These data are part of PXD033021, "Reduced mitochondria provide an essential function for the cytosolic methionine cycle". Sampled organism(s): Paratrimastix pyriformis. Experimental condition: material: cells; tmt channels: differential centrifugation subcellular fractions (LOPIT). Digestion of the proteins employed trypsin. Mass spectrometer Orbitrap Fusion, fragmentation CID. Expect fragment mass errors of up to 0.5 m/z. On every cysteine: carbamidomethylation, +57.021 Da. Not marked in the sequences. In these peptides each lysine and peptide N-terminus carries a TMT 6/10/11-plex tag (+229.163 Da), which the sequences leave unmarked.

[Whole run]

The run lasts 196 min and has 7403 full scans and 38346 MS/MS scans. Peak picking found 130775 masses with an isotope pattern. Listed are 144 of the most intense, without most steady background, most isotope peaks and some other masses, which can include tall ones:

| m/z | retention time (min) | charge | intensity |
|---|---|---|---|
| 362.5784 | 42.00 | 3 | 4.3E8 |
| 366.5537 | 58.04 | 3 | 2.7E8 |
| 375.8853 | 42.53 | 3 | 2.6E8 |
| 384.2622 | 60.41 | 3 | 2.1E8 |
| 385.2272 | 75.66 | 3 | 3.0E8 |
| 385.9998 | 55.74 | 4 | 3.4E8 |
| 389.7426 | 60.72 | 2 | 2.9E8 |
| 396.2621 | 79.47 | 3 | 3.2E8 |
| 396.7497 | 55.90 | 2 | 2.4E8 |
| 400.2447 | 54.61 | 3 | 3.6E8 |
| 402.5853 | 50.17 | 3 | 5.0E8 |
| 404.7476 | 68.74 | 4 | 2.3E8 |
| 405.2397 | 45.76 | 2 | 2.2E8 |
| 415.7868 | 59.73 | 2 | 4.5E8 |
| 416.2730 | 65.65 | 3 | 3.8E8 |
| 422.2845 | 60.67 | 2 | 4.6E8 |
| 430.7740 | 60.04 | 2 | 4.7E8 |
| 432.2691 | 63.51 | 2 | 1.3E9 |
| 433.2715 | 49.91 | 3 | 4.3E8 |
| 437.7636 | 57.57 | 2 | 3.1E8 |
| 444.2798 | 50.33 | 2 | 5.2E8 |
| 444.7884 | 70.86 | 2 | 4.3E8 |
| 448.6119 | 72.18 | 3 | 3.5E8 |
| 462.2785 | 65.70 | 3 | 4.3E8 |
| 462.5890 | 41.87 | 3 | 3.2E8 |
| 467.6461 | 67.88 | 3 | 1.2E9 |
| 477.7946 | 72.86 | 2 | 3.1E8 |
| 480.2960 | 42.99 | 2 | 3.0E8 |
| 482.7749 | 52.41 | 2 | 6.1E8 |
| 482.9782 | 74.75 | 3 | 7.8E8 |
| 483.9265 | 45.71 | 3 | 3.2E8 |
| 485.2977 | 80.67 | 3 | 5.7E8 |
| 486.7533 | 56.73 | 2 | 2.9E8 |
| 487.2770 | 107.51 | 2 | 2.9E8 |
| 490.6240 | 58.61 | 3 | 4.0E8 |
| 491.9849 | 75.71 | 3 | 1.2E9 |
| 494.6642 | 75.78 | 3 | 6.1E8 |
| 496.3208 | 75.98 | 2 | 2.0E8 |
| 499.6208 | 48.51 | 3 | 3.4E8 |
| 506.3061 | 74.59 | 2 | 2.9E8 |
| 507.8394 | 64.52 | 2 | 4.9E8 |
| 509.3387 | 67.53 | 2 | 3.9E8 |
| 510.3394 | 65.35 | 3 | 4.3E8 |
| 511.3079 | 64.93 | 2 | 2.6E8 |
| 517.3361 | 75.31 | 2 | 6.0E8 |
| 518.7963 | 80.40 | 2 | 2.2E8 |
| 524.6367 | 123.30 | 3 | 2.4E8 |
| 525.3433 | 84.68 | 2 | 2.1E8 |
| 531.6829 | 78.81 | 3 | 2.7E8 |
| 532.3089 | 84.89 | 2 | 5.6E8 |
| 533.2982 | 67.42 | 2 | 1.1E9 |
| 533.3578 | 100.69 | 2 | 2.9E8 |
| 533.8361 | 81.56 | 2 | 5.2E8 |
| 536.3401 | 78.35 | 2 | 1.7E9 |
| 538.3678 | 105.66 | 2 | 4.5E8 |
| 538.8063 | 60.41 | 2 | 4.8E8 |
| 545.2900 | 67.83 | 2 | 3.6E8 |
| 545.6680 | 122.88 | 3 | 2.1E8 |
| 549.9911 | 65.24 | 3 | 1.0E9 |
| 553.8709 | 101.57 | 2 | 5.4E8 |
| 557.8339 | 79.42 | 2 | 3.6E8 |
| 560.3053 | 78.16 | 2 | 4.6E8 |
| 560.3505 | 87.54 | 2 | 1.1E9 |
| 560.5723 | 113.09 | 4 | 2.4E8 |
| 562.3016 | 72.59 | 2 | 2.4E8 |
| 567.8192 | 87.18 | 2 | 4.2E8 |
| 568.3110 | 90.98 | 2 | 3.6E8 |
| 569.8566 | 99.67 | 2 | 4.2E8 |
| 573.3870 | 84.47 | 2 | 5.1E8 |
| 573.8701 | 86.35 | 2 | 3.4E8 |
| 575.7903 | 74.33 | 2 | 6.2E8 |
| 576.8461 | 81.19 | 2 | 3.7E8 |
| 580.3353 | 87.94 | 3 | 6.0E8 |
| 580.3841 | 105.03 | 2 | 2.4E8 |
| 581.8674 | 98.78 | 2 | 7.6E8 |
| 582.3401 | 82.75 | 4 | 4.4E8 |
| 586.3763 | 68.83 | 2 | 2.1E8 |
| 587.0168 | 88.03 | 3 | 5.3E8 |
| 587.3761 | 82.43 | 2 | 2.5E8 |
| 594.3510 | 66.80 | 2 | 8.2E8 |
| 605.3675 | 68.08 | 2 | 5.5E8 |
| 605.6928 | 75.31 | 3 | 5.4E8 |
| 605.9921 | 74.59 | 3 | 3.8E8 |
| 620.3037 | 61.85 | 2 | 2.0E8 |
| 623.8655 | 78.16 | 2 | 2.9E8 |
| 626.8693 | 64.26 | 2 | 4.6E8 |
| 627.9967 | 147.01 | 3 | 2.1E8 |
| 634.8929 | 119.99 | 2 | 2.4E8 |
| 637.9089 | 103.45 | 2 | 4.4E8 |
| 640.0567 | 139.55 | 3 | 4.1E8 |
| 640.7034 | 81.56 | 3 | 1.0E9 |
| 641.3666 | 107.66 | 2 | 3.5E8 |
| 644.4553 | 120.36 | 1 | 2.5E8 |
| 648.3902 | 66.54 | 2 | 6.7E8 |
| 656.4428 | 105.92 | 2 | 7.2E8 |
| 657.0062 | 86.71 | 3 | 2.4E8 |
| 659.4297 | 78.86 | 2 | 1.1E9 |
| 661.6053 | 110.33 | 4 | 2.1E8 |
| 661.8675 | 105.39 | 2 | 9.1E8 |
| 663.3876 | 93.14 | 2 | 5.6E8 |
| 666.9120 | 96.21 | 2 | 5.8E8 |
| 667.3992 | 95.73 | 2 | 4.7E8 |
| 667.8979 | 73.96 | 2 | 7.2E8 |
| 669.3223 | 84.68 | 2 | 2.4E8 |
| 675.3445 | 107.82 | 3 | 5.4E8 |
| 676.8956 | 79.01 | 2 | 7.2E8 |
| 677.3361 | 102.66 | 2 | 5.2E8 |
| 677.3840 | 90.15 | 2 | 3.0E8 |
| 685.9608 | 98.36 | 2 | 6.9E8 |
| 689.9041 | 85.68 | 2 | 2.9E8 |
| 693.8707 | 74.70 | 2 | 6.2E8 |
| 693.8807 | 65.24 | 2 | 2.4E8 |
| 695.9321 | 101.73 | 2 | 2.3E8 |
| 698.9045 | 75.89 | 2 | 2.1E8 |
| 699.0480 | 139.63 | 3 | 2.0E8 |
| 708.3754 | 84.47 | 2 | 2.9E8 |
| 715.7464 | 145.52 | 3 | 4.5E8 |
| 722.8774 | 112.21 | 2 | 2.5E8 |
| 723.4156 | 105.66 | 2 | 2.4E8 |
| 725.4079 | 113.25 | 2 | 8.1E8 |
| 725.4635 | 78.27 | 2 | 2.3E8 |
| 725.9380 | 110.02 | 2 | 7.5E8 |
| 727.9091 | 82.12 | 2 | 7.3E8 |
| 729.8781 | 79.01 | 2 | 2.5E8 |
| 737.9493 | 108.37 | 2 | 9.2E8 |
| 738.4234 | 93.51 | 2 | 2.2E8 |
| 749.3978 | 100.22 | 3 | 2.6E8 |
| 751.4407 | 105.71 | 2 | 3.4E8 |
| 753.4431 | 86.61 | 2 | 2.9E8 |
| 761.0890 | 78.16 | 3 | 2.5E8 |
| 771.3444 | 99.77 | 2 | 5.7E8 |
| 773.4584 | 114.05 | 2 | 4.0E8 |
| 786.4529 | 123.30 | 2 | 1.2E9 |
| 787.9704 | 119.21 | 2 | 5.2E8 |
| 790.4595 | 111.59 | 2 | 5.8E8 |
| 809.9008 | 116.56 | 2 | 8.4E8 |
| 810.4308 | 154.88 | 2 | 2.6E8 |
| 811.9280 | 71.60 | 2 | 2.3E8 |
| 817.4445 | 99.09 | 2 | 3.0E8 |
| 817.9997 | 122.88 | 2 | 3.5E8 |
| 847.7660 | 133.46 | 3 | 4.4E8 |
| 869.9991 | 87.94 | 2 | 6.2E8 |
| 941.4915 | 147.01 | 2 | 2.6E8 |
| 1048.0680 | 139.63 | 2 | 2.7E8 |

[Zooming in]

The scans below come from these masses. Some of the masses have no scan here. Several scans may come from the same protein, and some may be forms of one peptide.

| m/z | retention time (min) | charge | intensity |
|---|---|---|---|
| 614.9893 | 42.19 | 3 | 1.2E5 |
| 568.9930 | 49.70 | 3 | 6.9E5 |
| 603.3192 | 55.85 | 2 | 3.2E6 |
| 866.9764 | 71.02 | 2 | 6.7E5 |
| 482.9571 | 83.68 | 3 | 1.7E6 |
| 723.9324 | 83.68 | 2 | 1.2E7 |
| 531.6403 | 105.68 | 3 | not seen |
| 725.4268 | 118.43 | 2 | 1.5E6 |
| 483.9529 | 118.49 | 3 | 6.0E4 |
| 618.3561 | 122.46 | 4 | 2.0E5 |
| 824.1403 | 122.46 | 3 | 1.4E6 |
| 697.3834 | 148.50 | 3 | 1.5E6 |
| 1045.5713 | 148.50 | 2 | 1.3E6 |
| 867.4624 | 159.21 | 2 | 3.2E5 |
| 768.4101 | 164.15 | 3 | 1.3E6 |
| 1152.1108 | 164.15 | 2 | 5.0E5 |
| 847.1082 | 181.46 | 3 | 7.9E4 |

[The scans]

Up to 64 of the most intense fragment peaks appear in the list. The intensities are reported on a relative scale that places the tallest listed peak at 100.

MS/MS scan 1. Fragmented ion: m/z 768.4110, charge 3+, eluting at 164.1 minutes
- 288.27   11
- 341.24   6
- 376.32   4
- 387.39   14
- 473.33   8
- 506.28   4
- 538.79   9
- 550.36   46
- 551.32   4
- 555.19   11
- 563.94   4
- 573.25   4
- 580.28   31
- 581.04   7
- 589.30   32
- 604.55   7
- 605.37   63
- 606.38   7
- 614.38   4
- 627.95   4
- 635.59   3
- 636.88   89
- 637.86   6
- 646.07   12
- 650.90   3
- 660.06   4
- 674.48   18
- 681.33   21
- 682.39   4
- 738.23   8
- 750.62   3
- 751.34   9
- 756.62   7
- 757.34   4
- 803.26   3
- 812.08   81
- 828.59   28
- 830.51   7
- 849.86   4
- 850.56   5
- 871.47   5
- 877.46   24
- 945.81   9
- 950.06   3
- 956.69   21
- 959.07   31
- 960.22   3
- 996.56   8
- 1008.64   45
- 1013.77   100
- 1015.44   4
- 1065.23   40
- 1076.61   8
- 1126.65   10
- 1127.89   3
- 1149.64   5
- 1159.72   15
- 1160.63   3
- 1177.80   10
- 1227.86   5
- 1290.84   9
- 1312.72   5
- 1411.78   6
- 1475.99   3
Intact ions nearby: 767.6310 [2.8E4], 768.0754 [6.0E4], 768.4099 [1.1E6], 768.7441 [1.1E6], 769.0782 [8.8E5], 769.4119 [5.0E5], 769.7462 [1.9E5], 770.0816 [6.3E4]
Best match: YLVPQDMTIGQFMYVIR, 99%
Ions assigned:
y2+ 288.27
y3+ 387.39
y4+ 550.36
y5+ 681.33
y6+ 828.59
y7+ 956.69
y8+ 1013.77
y9+ 1126.65
y9++ 563.94
y10+ 1227.86
y10++ 614.38
b2+ 506.28
b3+ 605.37
b5+ 830.51
b6+ 945.81
b6++ 473.33
b7+ 1076.61
b8+ 1177.80
b8++ 589.30
b9+ 1290.84
b9++ 646.07
b11+ 1475.99
b12++ 812.08
b13++ 877.46
b14++ 959.07
b15++ 1008.64
b16++ 1065.23
y8-NH3+ 996.56
b8-H2O+ 1159.72
b8-H2O++ 580.28
b9-H2O++ 636.88
b12-H2O++ 803.26
b14-H2O++ 950.06
b10++ or a4+ 674.48
y4+ isotope 551.32
b3+ isotope 606.38
y5+ isotope 682.39
b8-H2O+ isotope 1160.63

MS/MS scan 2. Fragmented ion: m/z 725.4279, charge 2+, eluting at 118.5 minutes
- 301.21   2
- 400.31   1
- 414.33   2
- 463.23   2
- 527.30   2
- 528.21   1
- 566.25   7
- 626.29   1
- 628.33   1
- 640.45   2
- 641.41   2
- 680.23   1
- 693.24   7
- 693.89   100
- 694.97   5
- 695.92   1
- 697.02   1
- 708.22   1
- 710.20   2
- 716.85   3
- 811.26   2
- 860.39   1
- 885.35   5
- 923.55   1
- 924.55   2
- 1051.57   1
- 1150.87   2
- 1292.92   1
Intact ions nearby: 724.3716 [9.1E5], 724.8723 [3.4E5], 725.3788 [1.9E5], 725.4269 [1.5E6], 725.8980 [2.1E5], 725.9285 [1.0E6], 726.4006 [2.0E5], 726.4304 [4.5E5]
Best match: ALILGGM(+15.99)GFIGR, 90%
Ions assigned:
b2+ 414.33
b3+ 527.30

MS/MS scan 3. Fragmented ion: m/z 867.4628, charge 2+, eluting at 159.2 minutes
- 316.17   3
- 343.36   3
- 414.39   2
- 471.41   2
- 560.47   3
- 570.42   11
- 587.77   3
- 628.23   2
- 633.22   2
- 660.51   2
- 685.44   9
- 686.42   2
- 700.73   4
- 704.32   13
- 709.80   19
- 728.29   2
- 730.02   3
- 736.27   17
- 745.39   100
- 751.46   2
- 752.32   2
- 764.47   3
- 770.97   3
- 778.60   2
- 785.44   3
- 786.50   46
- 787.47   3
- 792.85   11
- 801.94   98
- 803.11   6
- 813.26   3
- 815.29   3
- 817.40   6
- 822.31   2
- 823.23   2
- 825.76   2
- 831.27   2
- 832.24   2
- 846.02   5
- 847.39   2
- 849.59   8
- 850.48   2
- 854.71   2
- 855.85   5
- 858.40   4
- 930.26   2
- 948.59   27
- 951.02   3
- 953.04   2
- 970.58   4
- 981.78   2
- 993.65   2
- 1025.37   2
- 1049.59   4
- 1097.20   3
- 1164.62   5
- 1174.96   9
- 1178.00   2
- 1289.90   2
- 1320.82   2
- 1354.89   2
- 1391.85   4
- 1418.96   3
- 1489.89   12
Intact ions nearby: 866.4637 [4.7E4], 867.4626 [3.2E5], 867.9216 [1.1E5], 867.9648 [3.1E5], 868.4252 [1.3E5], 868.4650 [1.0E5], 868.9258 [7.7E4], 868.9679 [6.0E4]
Best match: LAGVDTPSGFDEALL, 99%
Ions assigned:
y3+ 316.17
y5+ 560.47
y7+ 764.47
y9+ 948.59
y10+ 1049.59
y11+ 1164.62
y14+ 1391.85
b1+ 343.36
b2+ 414.39
b3+ 471.41
b4+ 570.42
b5+ 685.44
b6+ 786.50
b8+ 970.58
b13+ 1489.89
b5+ isotope 686.42
b6+ isotope 787.47

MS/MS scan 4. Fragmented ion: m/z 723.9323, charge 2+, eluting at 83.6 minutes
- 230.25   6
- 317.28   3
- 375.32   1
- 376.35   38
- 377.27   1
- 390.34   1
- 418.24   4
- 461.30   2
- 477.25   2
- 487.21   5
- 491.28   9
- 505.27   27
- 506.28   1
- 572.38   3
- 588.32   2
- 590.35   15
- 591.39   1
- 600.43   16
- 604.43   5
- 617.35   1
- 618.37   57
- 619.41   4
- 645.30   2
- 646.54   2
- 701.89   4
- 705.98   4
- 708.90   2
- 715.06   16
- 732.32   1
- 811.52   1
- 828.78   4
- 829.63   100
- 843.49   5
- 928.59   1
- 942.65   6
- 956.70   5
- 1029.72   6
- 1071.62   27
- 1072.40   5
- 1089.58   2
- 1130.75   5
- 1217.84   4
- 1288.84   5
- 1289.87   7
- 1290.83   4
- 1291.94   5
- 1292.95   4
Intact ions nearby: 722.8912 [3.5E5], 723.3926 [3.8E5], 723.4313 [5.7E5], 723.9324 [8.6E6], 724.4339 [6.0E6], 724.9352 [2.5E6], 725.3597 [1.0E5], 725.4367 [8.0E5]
Best match: STSIPQIDK, 99%
Ions assigned:
y1+ 376.35
y2+ 491.28
y3+ 604.43
y5+ 829.63
y6+ 942.65
y7+ 1029.72
y8+ 1130.75
b1+ 317.28
b2+ 418.24
b3+ 505.27
b4+ 618.37
b6+ 843.49
b7+ 956.70
b8+ 1071.62
y5-H2O+ 811.52
b3-H2O+ 487.21
b4-H2O+ 600.43
a2+ 390.34
a3+ 477.25
a4+ 590.35
p-H2O++ 715.06
y1+ isotope 377.27
b3+ isotope 506.28
b4+ isotope 619.41

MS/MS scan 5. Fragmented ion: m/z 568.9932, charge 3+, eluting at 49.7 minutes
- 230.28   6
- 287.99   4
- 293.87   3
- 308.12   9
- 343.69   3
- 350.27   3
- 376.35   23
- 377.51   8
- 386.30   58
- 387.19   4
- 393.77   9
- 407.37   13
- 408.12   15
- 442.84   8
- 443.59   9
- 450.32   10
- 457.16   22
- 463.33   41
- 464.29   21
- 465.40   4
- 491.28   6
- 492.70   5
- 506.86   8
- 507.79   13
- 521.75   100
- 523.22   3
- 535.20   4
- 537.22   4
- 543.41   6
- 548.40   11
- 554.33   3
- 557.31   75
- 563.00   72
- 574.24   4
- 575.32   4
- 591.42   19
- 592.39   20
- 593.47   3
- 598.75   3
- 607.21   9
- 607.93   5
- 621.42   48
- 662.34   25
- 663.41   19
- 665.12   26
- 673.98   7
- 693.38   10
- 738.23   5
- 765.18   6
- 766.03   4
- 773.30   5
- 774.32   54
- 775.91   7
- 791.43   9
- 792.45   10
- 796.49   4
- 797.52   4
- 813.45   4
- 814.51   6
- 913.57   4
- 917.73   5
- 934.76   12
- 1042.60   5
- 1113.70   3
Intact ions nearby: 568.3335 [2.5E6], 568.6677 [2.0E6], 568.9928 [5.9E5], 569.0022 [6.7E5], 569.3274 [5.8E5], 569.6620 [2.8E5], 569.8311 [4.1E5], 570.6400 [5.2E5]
Best match: RAQADQLTTDK, 99%
Ions assigned:
y1+ 376.35
y2+ 491.28
y3+ 592.39
y4+ 693.38
b6++ 450.32
b7++ 506.86
b8+ 1113.70
b9++ 607.93
b8-H2O++ 548.40
b1+ or b5++ 386.30
b8++ or a3+ 557.31
p-H2O+++ 563.00
y1+ isotope 377.51
y3+ isotope 593.47

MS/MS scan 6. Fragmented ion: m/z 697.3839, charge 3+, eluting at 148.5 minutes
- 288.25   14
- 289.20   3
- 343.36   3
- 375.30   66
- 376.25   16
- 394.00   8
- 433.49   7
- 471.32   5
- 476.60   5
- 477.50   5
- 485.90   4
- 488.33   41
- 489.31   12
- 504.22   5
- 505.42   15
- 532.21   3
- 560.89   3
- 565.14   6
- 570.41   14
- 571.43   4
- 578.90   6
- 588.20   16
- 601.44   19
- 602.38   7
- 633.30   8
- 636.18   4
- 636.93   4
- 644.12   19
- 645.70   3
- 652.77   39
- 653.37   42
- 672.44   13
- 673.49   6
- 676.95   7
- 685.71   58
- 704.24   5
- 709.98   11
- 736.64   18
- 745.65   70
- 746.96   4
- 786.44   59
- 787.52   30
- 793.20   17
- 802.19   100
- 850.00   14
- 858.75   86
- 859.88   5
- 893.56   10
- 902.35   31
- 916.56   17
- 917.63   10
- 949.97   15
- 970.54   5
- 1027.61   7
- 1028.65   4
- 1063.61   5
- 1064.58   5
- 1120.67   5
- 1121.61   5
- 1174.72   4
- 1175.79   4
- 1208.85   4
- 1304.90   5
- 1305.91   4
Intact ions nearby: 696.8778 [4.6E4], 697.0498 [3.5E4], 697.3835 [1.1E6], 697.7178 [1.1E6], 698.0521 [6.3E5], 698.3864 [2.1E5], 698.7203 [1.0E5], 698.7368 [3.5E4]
Against scan 3, this peptide measures about 356.22 Da heavier. The peaks in common include scan 3's b1+, b4+, b6+ and b8+. Moved by the same mass: that scan's y3+ to 672.44 (y6+ here), y5+ to 916.56 (y8+ here), y7+ to 1120.67 (y10+ here).
Best match: LAGVDTPSGFDEALLSLR, 99%
Ions assigned:
y2+ 288.25
y3+ 375.30
y4+ 488.33
y5+ 601.44
y6+ 672.44
y8+ 916.56
y9+ 1063.61
y10+ 1120.67
y10++ 560.89
y12++ 652.77
b1+ 343.36
b4+ 570.41
b6+ 786.44
b6++ 394.00
b8+ 970.54
b9+ 1027.61
b10+ 1174.72
b10++ 588.20
b12++ 709.98
b13++ 745.65
b14++ 802.19
b15++ 858.75
b16++ 902.35
y12-H2O++ 644.12
b9-H2O++ 505.42
b10-H2O++ 578.90
b13-H2O++ 736.64
b14-H2O++ 793.20
y3+ isotope 376.25
y4+ isotope 489.31
b4+ isotope 571.43
y5+ isotope 602.38
y6+ isotope 673.49
b6+ isotope 787.52
y8+ isotope 917.63
b9+ isotope 1028.65

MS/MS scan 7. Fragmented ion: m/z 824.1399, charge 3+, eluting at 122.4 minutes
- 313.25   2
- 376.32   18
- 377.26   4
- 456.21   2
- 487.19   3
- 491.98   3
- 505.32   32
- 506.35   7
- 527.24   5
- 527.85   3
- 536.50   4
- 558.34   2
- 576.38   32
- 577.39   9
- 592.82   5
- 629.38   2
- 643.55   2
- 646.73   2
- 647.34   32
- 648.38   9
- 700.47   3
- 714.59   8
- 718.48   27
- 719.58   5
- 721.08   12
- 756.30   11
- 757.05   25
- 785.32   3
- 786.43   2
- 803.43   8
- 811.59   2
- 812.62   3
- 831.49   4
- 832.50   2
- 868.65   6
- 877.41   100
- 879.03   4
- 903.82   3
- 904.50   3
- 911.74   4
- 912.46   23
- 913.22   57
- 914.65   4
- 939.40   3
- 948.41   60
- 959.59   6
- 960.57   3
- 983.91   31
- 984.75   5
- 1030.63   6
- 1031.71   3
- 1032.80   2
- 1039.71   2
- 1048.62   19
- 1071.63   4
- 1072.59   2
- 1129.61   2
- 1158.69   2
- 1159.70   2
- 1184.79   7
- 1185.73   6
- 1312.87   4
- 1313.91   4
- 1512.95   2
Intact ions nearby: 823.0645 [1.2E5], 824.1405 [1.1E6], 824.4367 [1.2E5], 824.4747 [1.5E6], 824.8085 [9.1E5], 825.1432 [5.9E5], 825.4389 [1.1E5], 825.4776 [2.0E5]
Best match: AQLTAAQSALQQAQLAAAEK, 99%
Ions assigned:
y1+ 376.32
y2+ 505.32
y3+ 576.38
y4+ 647.34
y5+ 718.48
y6+ 831.49
y7+ 959.59
y8+ 1030.63
y9+ 1158.69
y15++ 879.03
y16++ 914.65
b4+ 643.55
b5+ 714.59
b9+ 1071.63
b10+ 1184.79
b10++ 592.82
b11+ 1312.87
b12++ 721.08
b13++ 756.30
b15++ 877.41
b16++ 912.46
b17++ 948.41
b18++ 983.91
b14-H2O++ 811.59
y1+ isotope 377.26
y2+ isotope 506.35
y3+ isotope 577.39
y4+ isotope 648.38
y5+ isotope 719.58
y6+ isotope 832.50
y7+ isotope 960.57
y8+ isotope 1031.71
b9+ isotope 1072.59
y9+ isotope 1159.70
b10+ isotope 1185.73
b11+ isotope 1313.91

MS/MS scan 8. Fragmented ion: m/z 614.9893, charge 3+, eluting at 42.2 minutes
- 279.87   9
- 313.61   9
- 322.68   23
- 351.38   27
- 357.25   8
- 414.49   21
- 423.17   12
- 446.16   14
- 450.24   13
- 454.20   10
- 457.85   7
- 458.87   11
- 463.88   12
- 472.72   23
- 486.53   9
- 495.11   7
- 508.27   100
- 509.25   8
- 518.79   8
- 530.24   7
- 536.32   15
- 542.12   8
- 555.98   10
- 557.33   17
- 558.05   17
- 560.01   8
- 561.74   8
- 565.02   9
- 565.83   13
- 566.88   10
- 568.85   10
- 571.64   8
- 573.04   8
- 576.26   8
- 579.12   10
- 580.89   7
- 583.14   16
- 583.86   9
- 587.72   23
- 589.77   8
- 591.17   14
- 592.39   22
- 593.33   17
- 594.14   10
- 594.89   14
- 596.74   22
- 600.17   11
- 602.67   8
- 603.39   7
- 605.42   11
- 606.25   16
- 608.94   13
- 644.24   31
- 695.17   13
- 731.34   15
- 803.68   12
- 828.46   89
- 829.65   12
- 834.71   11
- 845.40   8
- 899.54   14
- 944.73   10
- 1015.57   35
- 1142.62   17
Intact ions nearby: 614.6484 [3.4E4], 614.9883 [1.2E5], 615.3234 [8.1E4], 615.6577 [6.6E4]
Best match: RAEDGSVAPSPTSPSR, 99%
Ions assigned:
y4+ 446.16
y6+ 644.24
y6++ 322.68
y7+ 731.34
y8+ 828.46
y9+ 899.54
y9++ 450.24
y12+ 1142.62
y12++ 571.64
b4++ 351.38
b6+ 845.40
b6++ 423.17
b7++ 472.72
b8+ 1015.57
b8++ 508.27
y5-NH3+ 530.24
y8+ isotope 829.65

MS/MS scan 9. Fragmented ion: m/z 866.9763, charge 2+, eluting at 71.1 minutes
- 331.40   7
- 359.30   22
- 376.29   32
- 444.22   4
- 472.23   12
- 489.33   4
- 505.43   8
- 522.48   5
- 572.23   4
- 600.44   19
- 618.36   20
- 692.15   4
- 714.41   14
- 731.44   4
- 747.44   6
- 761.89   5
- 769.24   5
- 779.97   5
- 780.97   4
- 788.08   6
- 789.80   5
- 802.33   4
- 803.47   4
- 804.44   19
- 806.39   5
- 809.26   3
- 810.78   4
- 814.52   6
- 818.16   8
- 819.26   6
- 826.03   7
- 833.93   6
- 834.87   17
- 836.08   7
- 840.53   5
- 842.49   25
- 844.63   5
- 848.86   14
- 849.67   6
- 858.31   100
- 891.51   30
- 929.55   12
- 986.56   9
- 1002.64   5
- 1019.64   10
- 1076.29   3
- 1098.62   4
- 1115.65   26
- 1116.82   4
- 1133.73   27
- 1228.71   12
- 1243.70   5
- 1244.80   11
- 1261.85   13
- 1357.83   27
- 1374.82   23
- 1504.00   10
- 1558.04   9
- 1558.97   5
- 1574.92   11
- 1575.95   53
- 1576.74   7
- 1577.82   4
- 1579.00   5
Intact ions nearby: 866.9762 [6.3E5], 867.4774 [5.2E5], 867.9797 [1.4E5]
Best match: ELQNQSGELEK, 99%
Ions assigned:
y1+ 376.29
y2+ 505.43
y3+ 618.36
y4+ 747.44
y5+ 804.44
y6+ 891.51
y7+ 1019.64
y8+ 1133.73
y9+ 1261.85
y10+ 1374.82
b1+ 359.30
b2+ 472.23
b3+ 600.44
b4+ 714.41
b5+ 842.49
b6+ 929.55
b7+ 986.56
b8+ 1115.65
b9+ 1228.71
b10+ 1357.83
y7-NH3+ 1002.64
y9-H2O+ 1243.70
b8-NH3+ 1098.62
a1+ 331.40
a2+ 444.22
a5+ 814.52
p-H2O++ 858.31
b8+ isotope 1116.82

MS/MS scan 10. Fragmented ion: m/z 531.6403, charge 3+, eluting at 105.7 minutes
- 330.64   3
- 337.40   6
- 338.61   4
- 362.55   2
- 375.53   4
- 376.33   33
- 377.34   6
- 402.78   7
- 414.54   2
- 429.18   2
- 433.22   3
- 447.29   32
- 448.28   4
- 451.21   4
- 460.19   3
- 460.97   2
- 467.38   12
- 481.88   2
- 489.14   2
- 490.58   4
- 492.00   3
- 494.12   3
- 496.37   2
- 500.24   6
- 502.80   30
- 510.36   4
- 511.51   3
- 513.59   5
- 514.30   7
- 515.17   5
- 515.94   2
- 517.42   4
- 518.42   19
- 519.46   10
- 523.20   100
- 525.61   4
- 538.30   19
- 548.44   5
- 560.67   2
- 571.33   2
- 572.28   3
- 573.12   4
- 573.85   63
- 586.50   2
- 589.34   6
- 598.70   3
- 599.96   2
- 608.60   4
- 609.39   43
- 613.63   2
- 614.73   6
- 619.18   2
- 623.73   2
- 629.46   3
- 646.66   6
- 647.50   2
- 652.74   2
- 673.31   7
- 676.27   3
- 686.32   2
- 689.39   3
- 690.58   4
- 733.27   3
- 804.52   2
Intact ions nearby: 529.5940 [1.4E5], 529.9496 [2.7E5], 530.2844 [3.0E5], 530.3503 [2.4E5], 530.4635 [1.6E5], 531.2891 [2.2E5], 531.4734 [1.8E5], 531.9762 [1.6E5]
Best match: LDAFGAEAAAAK, 99%
Ions assigned:
y1+ 376.33
y2+ 447.29
y3+ 518.42
y4+ 589.34
b6+ 804.52
b7++ 467.38
b8++ 502.80
b9++ 538.30
b10++ 573.85
b11++ 609.39
y1+ isotope 377.34
y2+ isotope 448.28

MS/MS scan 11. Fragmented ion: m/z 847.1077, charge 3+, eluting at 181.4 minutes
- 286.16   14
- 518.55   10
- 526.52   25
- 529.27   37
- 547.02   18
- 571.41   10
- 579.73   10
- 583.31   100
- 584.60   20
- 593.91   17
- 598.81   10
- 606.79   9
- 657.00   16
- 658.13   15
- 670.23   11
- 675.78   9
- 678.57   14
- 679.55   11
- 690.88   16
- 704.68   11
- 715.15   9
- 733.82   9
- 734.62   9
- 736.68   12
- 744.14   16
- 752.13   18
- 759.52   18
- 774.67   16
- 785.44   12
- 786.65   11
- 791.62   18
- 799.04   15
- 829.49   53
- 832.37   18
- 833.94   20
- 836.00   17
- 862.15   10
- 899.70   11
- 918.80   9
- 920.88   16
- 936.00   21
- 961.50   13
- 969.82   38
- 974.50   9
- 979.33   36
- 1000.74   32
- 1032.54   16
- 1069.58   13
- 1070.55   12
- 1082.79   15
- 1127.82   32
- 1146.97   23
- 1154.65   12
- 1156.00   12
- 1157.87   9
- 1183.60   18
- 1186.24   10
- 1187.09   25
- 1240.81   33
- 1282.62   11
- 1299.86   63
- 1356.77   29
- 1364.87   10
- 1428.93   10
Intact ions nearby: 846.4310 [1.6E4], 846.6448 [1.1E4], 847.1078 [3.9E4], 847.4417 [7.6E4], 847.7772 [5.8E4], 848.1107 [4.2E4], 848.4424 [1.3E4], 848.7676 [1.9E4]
Best match: DLAPLCTWLGPGSSGGSAPSLGPL, 90%
Ions assigned:
y3+ 286.16
y6+ 583.31
y14+ 1183.60
y15+ 1240.81
b3+ 529.27
b6+ 899.70
b7+ 1000.74
b9+ 1299.86
b10+ 1356.77
b18++ 979.33
b21++ 1127.82

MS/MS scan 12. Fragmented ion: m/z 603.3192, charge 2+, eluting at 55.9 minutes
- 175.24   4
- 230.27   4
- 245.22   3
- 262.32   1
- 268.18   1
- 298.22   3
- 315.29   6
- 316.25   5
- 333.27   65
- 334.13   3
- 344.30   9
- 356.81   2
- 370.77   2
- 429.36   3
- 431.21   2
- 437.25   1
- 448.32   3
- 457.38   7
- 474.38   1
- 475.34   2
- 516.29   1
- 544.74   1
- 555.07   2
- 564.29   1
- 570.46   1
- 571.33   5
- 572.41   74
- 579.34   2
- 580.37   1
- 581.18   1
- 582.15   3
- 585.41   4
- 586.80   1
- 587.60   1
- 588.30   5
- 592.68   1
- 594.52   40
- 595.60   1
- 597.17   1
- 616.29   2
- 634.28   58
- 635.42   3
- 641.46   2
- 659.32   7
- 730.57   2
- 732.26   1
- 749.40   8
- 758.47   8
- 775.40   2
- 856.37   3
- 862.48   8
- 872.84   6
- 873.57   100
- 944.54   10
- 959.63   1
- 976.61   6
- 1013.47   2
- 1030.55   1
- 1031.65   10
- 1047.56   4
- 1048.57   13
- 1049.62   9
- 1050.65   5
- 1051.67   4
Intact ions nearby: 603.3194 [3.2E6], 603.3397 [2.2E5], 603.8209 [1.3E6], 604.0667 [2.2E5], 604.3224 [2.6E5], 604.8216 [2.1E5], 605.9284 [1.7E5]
Best match: NLDSVDASR, 99%
Ions assigned:
y1+ 175.24
y3+ 333.27
y4+ 448.32
y6+ 634.28
y7+ 749.40
y8+ 862.48
b1+ 344.30
b2+ 457.38
b3+ 572.41
b4+ 659.32
b5+ 758.47
b6+ 873.57
b7+ 944.54
b8+ 1031.65
y2-NH3+ 245.22
y3-H2O+ 315.29
y6-H2O+ 616.29
a2+ 429.36
p-H2O++ 594.52
y6+ isotope 635.42

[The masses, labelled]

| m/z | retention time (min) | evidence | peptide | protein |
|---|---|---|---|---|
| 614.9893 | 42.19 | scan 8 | RAEDGSVAPSPTSPSR | Nucleoprotein TPR (A0ABQ8U850) |
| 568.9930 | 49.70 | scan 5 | RAQADQLTTDK | Nucleoprotein TPR (A0ABQ8U850) |
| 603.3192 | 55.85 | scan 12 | NLDSVDASR | Nucleoprotein TPR (A0ABQ8U850) |
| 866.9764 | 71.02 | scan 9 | ELQNQSGELEK | Nucleoprotein TPR (A0ABQ8U850) |
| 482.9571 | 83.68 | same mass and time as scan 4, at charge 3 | STSIPQIDK | Autophagy-related protein (A0ABQ8UZ53) |
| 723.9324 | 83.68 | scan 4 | STSIPQIDK | Autophagy-related protein (A0ABQ8UZ53) |
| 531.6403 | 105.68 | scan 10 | LDAFGAEAAAAK | Nucleoprotein TPR (A0ABQ8U850) |
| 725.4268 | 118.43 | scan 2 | ALILGGM(+15.99)GFIGR | NAD-dependent epimerase/dehydratase family protein (A0ABQ8USP5) |
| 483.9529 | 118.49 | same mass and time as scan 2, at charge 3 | ALILGGM(+15.99)GFIGR | NAD-dependent epimerase/dehydratase family protein (A0ABQ8USP5) |
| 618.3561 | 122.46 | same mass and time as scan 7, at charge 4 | AQLTAAQSALQQAQLAAAEK | Nucleoprotein TPR (A0ABQ8U850) |
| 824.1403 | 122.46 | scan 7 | AQLTAAQSALQQAQLAAAEK | Nucleoprotein TPR (A0ABQ8U850) |
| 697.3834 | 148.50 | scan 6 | LAGVDTPSGFDEALLSLR | Adhesin domain-containing protein (A0ABQ8USE1) |
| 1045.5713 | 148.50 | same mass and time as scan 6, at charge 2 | LAGVDTPSGFDEALLSLR | Adhesin domain-containing protein (A0ABQ8USE1) |
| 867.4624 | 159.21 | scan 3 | LAGVDTPSGFDEALL | Adhesin domain-containing protein (A0ABQ8USE1) |
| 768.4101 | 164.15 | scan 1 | YLVPQDMTIGQFMYVIR | Autophagy-related protein (A0ABQ8UZ53) |
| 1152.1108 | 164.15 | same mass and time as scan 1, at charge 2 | YLVPQDMTIGQFMYVIR | Autophagy-related protein (A0ABQ8UZ53) |
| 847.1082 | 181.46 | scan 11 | DLAPLCTWLGPGSSGGSAPSLGPL | NAD-dependent epimerase/dehydratase family protein (A0ABQ8USP5) |

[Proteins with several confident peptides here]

- Scans 1 and 4: 2 peptides of Autophagy-related protein (PAPYR_1230, A0ABQ8UZ53). These scans cover residues 43-51 and 54-70 of its 122 residues.
- Scans 2 and 11: 2 peptides of NAD-dependent epimerase/dehydratase family protein (PAPYR_2414, A0ABQ8USP5). These scans cover residues 5230-5253 and 5539-5550 of its 6895 residues.
- Scans 3 and 6: 2 peptides of Adhesin domain-containing protein (PAPYR_2021, A0ABQ8USE1). These scans cover residues 248-265 of its 451 residues.
- Scans 5, 7, 8, 9, 10 and 12: 6 peptides of Nucleoprotein TPR (PAPYR_10645, A0ABQ8U850). These scans cover residues 113-123, 343-353, 429-437, 829-848, 1184-1195 and 1345-1360 of its 1552 residues.